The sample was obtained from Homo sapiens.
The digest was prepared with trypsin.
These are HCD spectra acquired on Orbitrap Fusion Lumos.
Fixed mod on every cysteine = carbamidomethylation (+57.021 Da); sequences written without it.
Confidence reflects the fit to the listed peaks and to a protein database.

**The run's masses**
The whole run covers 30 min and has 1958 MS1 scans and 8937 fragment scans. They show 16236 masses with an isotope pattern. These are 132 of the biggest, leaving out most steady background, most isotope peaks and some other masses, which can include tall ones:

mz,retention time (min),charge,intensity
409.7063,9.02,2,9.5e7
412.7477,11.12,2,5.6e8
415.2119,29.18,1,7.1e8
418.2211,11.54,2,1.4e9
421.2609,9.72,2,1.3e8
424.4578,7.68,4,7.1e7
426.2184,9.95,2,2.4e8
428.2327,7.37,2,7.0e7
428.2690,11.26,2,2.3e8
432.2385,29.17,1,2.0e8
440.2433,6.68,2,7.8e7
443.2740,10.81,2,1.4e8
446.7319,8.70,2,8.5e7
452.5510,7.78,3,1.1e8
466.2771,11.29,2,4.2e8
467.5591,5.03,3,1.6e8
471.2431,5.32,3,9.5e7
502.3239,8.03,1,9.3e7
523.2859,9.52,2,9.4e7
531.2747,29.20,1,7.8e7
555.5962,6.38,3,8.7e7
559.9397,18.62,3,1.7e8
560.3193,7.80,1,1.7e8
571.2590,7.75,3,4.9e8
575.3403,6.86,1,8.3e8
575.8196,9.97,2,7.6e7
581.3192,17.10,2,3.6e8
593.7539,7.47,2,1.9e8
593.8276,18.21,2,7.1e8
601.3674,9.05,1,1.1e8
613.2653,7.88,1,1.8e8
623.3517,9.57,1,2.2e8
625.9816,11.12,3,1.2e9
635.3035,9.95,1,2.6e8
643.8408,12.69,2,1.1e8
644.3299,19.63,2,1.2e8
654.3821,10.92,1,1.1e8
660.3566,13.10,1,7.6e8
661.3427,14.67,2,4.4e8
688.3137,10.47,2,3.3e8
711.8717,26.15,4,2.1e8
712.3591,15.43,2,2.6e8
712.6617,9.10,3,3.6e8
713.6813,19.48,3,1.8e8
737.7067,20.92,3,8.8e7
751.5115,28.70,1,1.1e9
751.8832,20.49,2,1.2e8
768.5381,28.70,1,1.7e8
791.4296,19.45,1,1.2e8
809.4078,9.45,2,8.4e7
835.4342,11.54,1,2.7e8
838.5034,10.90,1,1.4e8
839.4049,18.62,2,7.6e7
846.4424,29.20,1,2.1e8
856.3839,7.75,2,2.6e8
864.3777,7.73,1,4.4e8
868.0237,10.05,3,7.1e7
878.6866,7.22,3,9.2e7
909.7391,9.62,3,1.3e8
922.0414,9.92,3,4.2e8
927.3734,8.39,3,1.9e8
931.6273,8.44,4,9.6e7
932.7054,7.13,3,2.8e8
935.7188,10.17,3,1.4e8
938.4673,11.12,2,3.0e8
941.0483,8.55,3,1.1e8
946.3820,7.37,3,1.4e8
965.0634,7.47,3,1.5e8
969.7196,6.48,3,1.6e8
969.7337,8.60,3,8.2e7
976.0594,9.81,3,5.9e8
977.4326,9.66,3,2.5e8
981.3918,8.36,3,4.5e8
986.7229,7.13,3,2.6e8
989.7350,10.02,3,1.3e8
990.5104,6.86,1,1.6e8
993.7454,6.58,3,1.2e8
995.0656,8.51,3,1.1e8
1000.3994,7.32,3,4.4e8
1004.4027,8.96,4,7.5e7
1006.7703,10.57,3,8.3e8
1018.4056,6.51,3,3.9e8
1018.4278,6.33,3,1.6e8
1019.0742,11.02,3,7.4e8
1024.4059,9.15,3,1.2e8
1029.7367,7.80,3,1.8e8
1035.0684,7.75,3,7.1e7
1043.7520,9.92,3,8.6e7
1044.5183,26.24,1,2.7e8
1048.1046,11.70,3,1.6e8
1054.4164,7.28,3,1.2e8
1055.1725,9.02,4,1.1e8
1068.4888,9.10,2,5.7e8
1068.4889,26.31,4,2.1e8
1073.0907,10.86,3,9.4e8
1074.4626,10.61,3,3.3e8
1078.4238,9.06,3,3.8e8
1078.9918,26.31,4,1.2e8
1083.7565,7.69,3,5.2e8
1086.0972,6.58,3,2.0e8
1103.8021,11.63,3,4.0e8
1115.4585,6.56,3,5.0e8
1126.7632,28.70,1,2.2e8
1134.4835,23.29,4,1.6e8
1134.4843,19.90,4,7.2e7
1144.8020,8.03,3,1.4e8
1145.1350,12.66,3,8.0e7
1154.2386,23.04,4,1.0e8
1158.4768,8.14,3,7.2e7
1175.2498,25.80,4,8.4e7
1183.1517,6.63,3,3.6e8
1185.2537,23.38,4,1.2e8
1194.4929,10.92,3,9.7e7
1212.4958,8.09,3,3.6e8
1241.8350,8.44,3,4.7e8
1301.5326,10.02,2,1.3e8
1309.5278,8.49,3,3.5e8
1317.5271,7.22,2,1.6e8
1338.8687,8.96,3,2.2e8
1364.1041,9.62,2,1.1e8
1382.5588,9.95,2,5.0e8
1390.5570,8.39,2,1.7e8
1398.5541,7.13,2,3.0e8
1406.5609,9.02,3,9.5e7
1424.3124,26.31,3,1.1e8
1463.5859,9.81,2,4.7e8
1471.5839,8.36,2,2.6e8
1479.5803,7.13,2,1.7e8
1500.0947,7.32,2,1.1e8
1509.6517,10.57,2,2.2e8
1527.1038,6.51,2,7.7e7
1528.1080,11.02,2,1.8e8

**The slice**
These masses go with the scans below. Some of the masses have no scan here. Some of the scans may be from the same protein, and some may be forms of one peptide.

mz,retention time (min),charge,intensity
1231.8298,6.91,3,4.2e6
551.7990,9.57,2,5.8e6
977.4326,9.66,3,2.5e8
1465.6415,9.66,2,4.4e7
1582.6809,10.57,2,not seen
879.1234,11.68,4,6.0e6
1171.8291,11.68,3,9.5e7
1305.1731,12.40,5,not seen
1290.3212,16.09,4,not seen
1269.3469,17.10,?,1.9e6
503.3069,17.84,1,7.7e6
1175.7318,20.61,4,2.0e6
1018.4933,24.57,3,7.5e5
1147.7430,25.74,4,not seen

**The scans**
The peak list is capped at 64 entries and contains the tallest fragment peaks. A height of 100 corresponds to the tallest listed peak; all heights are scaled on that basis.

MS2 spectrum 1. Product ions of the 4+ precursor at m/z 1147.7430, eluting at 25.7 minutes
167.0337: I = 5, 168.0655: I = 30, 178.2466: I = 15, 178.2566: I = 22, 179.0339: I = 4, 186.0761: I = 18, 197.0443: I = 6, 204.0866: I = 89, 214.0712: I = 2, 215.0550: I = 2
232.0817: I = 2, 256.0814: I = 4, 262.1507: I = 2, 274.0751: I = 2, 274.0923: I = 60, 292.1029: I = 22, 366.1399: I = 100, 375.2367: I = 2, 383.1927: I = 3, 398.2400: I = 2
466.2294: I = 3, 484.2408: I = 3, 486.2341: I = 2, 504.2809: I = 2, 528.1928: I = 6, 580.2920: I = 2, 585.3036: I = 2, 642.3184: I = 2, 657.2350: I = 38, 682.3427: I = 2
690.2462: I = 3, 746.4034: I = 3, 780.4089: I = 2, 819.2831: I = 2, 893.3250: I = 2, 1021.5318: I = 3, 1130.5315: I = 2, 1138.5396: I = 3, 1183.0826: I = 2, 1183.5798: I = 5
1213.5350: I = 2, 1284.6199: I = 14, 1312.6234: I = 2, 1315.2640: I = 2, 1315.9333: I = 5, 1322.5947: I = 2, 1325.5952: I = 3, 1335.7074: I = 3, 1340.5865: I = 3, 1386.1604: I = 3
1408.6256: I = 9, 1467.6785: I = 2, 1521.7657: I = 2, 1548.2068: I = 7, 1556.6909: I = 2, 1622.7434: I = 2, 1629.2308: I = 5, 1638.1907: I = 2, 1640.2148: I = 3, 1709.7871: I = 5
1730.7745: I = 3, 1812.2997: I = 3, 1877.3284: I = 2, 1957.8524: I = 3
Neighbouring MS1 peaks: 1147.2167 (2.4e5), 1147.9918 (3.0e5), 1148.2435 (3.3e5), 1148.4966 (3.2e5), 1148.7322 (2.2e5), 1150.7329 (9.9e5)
Peak labels:
  168.07 ox HexNAc-2H2O
  186.08 ox HexNAc-H2O
  204.09 ox HexNAc
  262.15 y2
  366.14 ox HexHexNAc
  375.24 y3
  398.24 b5
  504.28 y4
  528.19 ox Hex2HexNAc
  642.32 b7-NH3
  746.40 y6
  1021.53 y8
  1183.08 Y0 2+
  1183.58 Y0 2+ M+1
  1284.62 Y1 2+
  1386.16 Y2 2+
  1548.21 Y4 2+
  1629.23 Y5 2+
Putative peptide: AALAAFNAQNNGSNFQLEEISR, glycosylated (about 2223 Da of glycan, composition uncertain) (probable)
From: Alpha-2-HS-glycoprotein (AHSG, P02765)

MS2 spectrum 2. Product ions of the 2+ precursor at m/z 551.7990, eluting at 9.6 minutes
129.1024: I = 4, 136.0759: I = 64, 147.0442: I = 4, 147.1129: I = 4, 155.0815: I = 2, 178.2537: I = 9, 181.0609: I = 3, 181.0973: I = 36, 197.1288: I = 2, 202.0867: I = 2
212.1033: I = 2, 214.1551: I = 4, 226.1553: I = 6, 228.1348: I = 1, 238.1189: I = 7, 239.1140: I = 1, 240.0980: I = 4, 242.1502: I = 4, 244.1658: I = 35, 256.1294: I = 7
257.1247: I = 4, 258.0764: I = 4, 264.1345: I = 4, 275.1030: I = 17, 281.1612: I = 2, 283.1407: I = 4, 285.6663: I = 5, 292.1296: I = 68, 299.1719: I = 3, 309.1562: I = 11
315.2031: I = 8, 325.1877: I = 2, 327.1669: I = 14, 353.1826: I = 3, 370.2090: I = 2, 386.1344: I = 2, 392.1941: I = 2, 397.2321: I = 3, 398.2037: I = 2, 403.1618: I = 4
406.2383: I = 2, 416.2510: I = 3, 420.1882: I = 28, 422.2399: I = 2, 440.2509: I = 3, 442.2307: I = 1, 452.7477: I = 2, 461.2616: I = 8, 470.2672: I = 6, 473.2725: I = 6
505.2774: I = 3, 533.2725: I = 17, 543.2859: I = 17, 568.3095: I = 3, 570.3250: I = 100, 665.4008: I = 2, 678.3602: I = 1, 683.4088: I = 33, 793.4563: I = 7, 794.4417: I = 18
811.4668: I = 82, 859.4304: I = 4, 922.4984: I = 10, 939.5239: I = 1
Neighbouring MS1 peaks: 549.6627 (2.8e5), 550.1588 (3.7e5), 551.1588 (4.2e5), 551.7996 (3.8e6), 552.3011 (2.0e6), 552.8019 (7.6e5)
Peak labels:
  129.10 y1-H2O
  136.08 imm. Y
  147.11 y1
  155.08 PG internal
  214.16 QL-CO internal
  226.16 y2-H2O
  228.13 y5-H2O 2+
  238.12 PGT-H2O internal
  242.15 QL internal
  244.17 y2
  256.13 PGT internal
  257.12 QQ internal
  264.13 a2
  275.10 b2-NH3
  285.67 y6 2+
  292.13 b2
  315.20 y3
  327.17 PGTA internal
  370.21 QQL internal
  392.19 a3
  397.23 y8-H2O 2+
  403.16 b3-NH3
  406.24 y8 2+
  416.25 y4
  420.19 b3
  461.26 y9-H2O 2+
  470.27 y9 2+
  473.27 y5
  505.28 a4
  533.27 b4
  543.29 prec-NH3 2+
  570.33 y6
  665.40 y7-H2O
  683.41 y7
  793.46 y8-H2O
  794.44 y8-NH3
  811.47 y8
  859.43 b8
  922.50 y9-NH3
  939.52 y9
Putative peptide: YQQLPGTAPK (secure)
From: Immunoglobulin lambda variable 1-44 (IGLV1-44, P01699) (or a close relative)

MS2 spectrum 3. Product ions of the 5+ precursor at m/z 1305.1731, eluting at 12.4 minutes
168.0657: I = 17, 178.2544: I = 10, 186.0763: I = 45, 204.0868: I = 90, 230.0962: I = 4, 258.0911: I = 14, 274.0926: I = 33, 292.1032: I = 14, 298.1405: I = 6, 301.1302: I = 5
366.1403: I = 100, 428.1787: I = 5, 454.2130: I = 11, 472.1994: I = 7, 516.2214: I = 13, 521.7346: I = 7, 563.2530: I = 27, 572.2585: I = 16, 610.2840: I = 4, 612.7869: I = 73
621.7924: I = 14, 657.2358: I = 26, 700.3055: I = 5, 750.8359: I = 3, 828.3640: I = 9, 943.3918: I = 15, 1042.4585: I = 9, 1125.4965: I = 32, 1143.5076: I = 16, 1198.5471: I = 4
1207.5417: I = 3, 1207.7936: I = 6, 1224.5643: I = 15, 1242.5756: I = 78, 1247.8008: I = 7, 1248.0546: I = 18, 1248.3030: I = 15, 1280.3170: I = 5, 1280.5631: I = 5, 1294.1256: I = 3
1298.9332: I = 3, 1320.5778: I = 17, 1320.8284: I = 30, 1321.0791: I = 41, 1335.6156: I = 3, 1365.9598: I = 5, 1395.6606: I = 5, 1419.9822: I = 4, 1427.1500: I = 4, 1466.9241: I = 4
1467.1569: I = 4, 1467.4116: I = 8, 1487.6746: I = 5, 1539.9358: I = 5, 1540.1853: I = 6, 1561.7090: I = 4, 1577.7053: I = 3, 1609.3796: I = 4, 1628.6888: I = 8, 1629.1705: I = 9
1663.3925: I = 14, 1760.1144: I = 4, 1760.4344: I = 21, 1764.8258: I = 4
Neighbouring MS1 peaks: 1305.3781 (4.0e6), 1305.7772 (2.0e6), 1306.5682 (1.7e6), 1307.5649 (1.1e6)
Peak labels: nothing assigned
Putative peptide: unassigned

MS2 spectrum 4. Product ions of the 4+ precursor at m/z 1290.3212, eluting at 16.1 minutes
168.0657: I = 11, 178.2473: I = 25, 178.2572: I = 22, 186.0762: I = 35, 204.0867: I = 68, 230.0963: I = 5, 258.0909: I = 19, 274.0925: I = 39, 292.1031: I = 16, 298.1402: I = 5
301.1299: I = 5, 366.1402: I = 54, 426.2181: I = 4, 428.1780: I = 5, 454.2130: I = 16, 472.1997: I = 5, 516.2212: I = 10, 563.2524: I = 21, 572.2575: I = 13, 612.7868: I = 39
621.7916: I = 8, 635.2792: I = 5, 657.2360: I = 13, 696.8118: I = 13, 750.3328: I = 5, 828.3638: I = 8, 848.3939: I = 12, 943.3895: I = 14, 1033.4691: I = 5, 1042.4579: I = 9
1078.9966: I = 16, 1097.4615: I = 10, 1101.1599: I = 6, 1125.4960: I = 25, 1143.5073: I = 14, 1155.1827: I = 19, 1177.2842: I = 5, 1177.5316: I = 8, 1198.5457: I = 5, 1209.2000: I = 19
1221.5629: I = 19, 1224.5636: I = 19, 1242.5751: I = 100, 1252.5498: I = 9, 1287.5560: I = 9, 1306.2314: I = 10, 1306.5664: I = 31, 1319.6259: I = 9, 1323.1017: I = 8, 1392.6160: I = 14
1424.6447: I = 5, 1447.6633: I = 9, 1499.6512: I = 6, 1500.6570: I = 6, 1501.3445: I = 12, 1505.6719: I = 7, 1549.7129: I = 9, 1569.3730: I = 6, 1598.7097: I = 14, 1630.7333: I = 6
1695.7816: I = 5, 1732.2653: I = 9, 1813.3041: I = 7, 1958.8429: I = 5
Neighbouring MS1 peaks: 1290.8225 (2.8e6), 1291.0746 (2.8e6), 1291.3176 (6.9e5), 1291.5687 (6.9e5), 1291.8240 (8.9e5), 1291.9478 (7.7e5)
Peak labels: nothing assigned
Putative peptide: no peptide assigned

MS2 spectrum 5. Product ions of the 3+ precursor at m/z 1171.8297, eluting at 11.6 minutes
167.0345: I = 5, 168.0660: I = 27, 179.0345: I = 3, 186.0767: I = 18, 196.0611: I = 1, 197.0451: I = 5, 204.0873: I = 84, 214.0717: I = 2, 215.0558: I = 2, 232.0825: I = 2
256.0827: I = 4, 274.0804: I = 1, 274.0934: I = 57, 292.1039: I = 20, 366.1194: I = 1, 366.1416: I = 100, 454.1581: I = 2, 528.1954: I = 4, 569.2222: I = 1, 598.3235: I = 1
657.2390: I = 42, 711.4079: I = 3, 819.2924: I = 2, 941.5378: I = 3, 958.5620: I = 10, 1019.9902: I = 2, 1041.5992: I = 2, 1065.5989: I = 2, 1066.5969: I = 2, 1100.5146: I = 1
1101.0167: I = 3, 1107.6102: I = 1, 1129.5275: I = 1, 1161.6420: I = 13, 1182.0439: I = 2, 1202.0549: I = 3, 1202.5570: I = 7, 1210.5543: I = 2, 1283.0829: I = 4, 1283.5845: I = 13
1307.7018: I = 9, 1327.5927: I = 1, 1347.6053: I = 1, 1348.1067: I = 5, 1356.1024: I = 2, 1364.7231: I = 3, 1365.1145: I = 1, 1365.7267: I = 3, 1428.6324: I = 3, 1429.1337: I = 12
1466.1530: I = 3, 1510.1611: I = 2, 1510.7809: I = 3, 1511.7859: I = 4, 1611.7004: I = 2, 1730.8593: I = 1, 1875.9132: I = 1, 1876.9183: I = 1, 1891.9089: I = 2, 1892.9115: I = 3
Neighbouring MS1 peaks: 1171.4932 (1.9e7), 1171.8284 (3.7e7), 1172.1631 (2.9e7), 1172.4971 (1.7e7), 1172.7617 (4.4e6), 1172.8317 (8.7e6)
Peak labels:
  168.07 ox HexNAc-2H2O
  186.08 ox HexNAc-H2O
  204.09 ox HexNAc
  274.09 ox NeuAc-H2O
  292.10 ox NeuAc
  366.14 ox HexHexNAc
  528.20 ox Hex2HexNAc
  598.32 b6
  657.24 ox HexHexNAcNeuAc
  711.41 b7
  958.56 Y0
  1161.64 Y1
  1307.70 Y1+Fuc
  1364.72 Y2
  1365.73 Y2 M+1
  1510.78 Y2+Fuc
  1511.79 Y2+Fuc M+1
Putative peptide: TPLTAN[Glycan:HexNAc5Hex5Fuc1NeuAc2]ITK at M+1 (probable)
From: Immunoglobulin alpha-2 heavy chain (P0DOX2) (or a close relative)

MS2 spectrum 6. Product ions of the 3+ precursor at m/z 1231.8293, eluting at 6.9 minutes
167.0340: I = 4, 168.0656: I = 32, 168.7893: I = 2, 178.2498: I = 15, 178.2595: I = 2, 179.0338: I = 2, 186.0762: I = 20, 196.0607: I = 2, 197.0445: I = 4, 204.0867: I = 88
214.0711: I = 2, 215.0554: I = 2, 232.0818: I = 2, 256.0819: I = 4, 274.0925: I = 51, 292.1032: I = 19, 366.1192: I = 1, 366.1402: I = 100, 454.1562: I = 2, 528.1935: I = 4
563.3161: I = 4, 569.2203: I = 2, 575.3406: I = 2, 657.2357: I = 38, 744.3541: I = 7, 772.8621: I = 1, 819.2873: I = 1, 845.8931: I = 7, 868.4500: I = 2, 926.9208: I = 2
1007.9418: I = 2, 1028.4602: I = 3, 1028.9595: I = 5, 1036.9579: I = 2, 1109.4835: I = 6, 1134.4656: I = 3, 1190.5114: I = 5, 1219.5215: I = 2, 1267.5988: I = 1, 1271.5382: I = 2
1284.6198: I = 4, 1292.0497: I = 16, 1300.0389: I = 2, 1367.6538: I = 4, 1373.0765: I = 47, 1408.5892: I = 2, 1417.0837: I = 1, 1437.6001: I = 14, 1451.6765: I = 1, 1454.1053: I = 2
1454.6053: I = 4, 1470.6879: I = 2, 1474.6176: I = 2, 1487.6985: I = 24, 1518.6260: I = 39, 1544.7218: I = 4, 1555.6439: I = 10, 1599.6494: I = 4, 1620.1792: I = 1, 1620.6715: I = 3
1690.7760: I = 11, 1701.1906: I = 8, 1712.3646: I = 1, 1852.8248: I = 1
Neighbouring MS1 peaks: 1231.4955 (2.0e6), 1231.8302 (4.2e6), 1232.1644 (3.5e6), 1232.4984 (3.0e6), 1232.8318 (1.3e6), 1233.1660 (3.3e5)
Peak labels: nothing assigned
Putative peptide: unknown

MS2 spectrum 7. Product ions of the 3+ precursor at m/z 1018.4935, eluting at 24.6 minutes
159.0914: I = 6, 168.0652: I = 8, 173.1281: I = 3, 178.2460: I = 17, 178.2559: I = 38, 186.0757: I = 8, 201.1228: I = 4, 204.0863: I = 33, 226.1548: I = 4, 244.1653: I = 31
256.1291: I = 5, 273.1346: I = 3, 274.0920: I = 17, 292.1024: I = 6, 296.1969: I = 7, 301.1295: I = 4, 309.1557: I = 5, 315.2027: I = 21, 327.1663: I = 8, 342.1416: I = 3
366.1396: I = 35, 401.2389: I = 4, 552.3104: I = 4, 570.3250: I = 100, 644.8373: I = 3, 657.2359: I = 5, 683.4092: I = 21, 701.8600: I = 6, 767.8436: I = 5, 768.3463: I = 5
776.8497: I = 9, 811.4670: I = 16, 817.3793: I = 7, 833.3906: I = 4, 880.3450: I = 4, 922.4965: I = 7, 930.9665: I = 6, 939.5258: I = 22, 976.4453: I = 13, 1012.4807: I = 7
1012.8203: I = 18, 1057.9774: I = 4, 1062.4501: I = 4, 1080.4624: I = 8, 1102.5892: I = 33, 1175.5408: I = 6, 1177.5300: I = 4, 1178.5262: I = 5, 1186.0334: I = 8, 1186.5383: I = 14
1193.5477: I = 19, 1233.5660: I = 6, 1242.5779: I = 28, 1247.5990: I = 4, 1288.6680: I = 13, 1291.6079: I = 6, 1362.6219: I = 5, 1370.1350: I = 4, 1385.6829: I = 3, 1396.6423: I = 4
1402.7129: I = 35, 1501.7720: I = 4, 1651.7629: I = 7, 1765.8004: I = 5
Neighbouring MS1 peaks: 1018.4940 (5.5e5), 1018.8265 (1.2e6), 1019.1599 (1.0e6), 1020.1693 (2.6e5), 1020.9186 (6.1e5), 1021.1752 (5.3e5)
Compared with scan 2, this peptide measures about 1950.88 Da heavier. Shared peaks include that scan's y2, y3, y6, y7, y8 and y9.
Peak labels:
  159.09 imm. W
  173.13 a2
  201.12 b2
  226.15 y2-H2O
  244.17 y2
  256.13 PGT internal
  273.13 NW-CO internal
  296.20 b3-H2O
  301.13 NW internal
  315.20 y3
  327.17 PGTA internal
  401.24 b4
  552.31 y6-H2O
  570.33 y6
  644.84 y11 2+
  683.41 y7
  701.86 y12 2+
  811.47 y8
  922.50 y9-NH3
  930.97 y17 2+
  939.53 y9
  1012.48 prec-H2O 3+
  1012.82 prec-NH3 3+
  1062.45 b11-H2O
  1080.46 b11
  1102.59 y10
  1175.54 b12-H2O
  1193.55 b12
  1288.67 y11
  1385.68 y12-NH3
  1402.71 y12
  1501.77 y13
  1651.76 b17
  1765.80 b18
Putative peptide: VTISCSGSSSNIGSNTVNWYQQLPGTAPK (secure)
From: Immunoglobulin lambda variable 1-44 (IGLV1-44, P01699)

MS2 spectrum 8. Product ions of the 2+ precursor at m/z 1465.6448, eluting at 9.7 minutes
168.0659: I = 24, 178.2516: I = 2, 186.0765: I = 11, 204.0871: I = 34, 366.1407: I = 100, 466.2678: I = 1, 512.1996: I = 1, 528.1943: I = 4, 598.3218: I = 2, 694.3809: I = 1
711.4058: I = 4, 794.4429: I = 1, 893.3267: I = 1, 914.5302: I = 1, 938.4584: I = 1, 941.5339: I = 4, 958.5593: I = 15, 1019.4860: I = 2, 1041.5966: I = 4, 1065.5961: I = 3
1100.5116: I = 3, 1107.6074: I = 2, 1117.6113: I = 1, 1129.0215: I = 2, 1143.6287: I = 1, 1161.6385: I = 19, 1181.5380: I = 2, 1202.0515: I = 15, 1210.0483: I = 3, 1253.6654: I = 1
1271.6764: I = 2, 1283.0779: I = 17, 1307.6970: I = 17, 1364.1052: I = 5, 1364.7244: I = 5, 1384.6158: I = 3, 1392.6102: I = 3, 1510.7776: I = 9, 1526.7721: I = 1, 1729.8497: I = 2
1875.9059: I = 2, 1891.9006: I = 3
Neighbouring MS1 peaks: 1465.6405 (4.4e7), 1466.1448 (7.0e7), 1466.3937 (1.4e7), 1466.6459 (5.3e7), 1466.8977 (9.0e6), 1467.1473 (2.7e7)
Peak labels:
  168.07 ox HexNAc-2H2O
  186.08 ox HexNAc-H2O
  204.09 ox HexNAc
  366.14 ox HexHexNAc
  466.27 b5-H2O
  512.20 ox HexHexNAcFuc
  528.19 ox Hex2HexNAc
  598.32 b6
  694.38 b7-NH3
  711.41 b7
  794.44 b8-H2O
  958.56 Y0
  1161.64 Y1
  1307.70 Y1+Fuc
  1364.72 Y2
  1510.78 Y2+Fuc
  1526.77 Y3
Putative peptide: TPLTAN[Glycan:HexNAc5Hex5Fuc1]ITK (probable)
From: Immunoglobulin alpha-2 heavy chain (P0DOX2) (or a close relative)

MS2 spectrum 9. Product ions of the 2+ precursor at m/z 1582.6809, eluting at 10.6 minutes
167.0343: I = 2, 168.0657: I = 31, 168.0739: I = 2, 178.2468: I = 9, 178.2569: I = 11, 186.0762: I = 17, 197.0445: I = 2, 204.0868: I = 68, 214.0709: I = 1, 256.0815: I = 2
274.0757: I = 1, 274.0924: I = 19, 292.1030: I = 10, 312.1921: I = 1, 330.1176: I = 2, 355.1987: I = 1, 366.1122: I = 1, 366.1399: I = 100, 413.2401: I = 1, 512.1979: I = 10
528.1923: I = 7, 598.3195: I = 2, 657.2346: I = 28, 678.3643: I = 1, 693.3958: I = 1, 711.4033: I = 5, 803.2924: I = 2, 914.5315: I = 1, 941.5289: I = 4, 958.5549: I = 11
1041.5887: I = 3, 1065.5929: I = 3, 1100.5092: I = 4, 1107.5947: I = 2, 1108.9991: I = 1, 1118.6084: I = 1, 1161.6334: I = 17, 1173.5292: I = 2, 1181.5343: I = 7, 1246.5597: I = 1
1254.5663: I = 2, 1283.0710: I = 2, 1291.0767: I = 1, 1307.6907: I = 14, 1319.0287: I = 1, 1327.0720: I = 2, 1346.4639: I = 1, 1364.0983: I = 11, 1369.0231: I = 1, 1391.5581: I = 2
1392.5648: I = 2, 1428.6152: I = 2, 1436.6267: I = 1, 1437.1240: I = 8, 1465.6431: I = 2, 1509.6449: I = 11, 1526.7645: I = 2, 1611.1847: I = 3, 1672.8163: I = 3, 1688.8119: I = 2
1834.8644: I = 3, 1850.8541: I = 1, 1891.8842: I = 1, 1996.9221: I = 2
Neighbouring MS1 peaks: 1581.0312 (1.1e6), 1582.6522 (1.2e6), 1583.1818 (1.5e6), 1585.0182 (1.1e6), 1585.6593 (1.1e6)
Peak labels:
  168.07 ox HexNAc-2H2O
  186.08 ox HexNAc-H2O
  204.09 ox HexNAc
  274.09 ox NeuAc-H2O
  292.10 ox NeuAc
  312.19 b3
  366.14 ox HexHexNAc
  413.24 b4
  512.20 ox HexHexNAcFuc
  528.19 ox Hex2HexNAc
  598.32 b6
  657.23 ox HexHexNAcNeuAc
  693.40 b7-H2O
  711.40 b7
  958.55 Y0
  1161.63 Y1
  1307.69 Y1+Fuc
  1526.76 Y3
  1688.81 Y4
  1850.85 Y5
Putative peptide: TPLTANITK, glycosylated (about 2206 Da of glycan, composition uncertain) (probable)
From: Immunoglobulin alpha-2 heavy chain (P0DOX2) (or a close relative)

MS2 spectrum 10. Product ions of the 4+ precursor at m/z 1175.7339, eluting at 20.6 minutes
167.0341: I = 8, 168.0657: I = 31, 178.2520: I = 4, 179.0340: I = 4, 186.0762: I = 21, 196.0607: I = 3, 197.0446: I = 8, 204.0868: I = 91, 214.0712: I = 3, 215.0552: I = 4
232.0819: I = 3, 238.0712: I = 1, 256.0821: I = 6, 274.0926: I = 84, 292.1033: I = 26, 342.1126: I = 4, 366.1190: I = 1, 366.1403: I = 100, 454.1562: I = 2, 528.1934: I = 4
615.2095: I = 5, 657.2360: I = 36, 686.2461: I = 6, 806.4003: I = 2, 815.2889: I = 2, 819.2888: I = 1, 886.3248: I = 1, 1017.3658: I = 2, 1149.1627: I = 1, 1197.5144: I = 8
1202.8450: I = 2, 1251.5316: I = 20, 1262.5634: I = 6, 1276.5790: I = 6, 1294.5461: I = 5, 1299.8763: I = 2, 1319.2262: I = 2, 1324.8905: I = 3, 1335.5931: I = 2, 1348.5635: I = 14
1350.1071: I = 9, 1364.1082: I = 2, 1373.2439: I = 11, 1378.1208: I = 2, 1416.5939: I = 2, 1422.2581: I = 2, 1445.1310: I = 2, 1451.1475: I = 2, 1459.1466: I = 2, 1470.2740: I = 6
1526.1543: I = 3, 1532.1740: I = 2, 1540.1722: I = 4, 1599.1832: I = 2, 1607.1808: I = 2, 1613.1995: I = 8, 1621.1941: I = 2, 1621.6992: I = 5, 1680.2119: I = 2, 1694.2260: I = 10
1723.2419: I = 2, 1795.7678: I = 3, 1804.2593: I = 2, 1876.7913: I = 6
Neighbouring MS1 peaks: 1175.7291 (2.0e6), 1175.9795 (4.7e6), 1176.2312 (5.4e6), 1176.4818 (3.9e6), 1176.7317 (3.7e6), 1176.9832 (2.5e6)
Peak labels: nothing assigned
Putative peptide: unassigned

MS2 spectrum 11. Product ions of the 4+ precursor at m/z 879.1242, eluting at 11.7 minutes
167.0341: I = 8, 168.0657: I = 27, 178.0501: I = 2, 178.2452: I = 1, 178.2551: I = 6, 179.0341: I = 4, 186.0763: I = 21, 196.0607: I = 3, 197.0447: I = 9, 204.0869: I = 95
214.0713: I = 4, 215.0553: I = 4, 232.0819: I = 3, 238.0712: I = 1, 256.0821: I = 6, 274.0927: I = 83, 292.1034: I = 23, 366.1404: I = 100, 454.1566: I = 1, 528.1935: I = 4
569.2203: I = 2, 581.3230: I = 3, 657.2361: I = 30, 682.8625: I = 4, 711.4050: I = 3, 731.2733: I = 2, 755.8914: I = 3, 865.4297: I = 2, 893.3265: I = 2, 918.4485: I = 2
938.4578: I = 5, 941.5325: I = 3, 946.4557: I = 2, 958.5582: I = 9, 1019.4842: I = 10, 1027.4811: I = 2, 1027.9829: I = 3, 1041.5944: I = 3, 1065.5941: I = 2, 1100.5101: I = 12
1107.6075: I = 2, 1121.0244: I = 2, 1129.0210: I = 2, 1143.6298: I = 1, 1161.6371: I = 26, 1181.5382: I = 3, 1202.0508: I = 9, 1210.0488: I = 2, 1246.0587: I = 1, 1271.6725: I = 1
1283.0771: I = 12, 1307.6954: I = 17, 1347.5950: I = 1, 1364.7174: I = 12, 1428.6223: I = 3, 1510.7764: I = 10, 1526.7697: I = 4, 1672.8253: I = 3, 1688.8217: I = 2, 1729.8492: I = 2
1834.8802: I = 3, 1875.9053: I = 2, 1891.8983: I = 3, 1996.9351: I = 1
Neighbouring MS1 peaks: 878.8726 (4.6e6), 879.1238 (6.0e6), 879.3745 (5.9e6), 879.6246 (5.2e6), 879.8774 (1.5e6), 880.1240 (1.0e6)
Peak labels: nothing assigned
Putative peptide: not identified

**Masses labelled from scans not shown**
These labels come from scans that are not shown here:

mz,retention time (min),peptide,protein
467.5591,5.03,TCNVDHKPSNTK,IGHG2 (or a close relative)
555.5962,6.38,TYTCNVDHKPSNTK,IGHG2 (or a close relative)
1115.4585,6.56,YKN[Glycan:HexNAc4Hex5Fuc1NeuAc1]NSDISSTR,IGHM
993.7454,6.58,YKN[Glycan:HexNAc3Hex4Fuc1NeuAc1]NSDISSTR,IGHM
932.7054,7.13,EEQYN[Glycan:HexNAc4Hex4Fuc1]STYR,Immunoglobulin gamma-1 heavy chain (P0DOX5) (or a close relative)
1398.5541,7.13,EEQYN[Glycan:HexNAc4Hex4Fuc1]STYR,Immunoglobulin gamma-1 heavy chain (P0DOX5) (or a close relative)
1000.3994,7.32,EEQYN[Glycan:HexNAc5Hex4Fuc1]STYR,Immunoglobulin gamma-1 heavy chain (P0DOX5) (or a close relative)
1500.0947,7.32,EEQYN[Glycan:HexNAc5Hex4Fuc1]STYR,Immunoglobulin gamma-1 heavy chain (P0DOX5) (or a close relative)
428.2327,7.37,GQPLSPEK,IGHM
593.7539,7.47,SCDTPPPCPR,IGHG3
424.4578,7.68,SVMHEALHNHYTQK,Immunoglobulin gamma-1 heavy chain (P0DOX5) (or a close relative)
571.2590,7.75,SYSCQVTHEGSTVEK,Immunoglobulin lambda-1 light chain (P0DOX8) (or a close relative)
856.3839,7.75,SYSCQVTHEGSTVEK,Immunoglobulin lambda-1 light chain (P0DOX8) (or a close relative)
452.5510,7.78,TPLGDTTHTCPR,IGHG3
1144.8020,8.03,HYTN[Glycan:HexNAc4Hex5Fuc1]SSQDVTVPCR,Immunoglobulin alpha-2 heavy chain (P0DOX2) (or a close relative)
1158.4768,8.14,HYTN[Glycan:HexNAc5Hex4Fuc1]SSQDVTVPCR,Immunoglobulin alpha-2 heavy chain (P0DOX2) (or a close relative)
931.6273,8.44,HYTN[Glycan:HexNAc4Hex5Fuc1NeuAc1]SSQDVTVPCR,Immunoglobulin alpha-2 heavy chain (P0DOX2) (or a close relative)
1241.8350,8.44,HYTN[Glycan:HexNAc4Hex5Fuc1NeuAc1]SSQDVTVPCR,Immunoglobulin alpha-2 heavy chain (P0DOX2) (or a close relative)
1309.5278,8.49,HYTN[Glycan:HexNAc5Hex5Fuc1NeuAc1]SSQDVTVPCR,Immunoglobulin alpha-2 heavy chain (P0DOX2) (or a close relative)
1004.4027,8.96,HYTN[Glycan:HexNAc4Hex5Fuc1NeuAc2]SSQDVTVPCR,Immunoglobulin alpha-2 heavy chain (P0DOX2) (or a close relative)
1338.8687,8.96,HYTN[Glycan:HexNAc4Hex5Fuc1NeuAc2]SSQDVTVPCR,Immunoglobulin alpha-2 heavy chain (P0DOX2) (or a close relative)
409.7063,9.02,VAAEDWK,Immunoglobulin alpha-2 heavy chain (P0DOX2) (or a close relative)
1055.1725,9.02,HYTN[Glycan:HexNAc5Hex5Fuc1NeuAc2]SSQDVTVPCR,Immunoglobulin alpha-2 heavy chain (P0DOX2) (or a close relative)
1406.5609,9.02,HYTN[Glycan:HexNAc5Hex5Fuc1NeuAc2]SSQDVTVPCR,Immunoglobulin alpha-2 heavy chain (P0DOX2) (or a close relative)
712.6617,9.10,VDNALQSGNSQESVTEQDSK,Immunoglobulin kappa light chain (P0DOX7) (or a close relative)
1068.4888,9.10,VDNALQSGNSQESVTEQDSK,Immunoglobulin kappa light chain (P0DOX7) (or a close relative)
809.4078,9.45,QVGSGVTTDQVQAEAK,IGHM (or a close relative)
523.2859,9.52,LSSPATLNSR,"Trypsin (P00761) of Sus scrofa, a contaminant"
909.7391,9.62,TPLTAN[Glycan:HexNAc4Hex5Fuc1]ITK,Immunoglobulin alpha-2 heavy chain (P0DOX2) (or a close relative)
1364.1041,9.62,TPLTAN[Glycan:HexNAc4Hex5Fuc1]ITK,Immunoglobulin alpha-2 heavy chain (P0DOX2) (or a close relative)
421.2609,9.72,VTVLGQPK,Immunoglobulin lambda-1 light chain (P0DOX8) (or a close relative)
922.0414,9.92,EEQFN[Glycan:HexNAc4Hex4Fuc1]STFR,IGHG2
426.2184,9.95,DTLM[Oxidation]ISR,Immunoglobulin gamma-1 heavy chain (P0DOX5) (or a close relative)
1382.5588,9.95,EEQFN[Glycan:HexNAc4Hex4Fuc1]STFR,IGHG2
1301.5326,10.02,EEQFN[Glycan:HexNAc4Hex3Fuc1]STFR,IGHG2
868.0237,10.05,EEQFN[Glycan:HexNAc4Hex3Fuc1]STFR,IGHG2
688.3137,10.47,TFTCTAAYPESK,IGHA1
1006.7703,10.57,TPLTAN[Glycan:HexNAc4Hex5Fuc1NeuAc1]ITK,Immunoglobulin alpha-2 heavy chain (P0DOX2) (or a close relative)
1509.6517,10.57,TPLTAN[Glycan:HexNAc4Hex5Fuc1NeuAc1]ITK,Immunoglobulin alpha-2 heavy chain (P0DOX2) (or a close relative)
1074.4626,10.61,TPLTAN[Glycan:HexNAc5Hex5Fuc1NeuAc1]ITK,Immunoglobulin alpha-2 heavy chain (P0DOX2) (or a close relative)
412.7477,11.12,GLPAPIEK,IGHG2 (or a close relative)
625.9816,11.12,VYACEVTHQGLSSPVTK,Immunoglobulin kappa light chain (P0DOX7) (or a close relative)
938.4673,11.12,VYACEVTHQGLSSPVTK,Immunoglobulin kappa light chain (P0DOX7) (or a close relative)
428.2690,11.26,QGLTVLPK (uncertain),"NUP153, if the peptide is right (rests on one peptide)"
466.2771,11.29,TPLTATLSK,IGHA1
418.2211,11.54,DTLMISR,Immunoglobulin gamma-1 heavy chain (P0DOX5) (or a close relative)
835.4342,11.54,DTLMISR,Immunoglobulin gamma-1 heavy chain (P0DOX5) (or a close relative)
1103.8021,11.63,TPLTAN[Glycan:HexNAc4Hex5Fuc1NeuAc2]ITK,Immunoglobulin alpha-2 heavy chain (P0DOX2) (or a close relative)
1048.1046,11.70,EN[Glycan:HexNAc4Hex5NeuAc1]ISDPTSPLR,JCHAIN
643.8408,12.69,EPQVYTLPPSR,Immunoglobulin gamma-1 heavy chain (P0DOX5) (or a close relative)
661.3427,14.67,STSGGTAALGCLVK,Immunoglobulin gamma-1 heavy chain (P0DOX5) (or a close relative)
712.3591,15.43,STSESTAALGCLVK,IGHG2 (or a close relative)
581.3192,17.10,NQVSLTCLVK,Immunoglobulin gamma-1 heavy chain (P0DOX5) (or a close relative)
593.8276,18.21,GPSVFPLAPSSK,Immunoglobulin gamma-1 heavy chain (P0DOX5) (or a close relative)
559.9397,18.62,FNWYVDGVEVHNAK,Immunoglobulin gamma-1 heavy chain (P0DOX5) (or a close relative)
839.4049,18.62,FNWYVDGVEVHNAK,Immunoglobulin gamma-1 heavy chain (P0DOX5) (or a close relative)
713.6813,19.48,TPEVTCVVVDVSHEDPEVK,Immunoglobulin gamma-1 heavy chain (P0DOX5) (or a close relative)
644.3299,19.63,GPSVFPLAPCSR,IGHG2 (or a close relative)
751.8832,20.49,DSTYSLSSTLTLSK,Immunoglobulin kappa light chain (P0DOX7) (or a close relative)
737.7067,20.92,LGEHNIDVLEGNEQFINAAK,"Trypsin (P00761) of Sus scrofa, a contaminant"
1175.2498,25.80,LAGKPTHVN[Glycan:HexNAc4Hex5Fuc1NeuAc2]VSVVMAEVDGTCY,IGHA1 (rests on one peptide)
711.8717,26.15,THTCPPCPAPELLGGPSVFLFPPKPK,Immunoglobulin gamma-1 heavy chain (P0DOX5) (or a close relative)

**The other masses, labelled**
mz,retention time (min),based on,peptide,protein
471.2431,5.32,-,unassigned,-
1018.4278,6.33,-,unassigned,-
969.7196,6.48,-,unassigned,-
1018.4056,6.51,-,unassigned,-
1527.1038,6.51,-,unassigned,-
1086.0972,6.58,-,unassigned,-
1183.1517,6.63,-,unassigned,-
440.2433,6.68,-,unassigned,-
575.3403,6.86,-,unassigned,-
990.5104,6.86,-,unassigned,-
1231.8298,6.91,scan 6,unassigned,-
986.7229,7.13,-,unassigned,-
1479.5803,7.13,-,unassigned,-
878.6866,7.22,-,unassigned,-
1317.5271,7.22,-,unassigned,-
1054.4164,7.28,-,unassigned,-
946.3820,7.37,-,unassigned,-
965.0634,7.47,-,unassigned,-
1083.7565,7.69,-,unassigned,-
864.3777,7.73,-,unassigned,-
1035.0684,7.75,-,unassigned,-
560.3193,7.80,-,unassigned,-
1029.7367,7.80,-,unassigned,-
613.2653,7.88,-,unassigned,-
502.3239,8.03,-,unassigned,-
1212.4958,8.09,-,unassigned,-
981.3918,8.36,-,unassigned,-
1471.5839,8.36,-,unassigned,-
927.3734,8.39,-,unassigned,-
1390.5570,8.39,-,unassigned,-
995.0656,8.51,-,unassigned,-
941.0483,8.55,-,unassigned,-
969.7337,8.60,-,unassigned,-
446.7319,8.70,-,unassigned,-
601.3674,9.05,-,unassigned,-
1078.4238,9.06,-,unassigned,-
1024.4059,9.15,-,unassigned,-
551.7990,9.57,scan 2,YQQLPGTAPK,IGLV1-44 (or a close relative)
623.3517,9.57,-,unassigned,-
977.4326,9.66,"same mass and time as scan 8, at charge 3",TPLTAN[Glycan:HexNAc5Hex5Fuc1]ITK,Immunoglobulin alpha-2 heavy chain (P0DOX2) (or a close relative)
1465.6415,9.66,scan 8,TPLTAN[Glycan:HexNAc5Hex5Fuc1]ITK,Immunoglobulin alpha-2 heavy chain (P0DOX2) (or a close relative)
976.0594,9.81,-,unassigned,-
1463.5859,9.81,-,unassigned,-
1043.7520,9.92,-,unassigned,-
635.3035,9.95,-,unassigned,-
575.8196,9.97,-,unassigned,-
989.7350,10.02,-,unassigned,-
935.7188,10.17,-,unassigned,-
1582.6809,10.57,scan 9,"TPLTANITK with an N-glycan of about 2206 Da, composition not settled",Immunoglobulin alpha-2 heavy chain (P0DOX2) (or a close relative)
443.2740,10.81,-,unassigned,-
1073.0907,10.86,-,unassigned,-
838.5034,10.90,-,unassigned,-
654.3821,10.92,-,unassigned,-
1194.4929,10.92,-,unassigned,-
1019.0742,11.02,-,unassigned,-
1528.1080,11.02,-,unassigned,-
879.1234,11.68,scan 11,unassigned,-
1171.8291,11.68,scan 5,TPLTAN[Glycan:HexNAc5Hex5Fuc1NeuAc2]ITK at M+1,Immunoglobulin alpha-2 heavy chain (P0DOX2) (or a close relative)
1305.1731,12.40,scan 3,unassigned,-
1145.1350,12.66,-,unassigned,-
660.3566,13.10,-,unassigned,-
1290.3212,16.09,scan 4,unassigned,-
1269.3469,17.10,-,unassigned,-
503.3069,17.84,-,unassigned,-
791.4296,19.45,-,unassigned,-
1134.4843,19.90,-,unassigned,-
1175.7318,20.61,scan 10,unassigned,-
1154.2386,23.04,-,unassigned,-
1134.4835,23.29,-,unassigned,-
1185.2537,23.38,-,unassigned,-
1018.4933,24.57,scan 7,VTISCSGSSSNIGSNTVNWYQQLPGTAPK,IGLV1-44
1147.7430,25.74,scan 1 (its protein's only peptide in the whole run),AALAAFNAQNNGSNFQLEEISR plus an N-glycan near 2223 Da; its composition is open,AHSG (rests on one peptide)
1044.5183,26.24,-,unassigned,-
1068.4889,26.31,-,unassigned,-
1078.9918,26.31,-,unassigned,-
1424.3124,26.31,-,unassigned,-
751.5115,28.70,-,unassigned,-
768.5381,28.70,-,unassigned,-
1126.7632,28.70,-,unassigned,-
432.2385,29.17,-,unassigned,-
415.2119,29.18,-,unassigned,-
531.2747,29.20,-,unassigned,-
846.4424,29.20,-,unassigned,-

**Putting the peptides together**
- Scans 2 and 7: 2 peptides of Immunoglobulin lambda variable 1-44 (IGLV1-44, P01699). These scans cover residues 37-65 of its 117 residues. 1 of the peptides could also come from a close relative.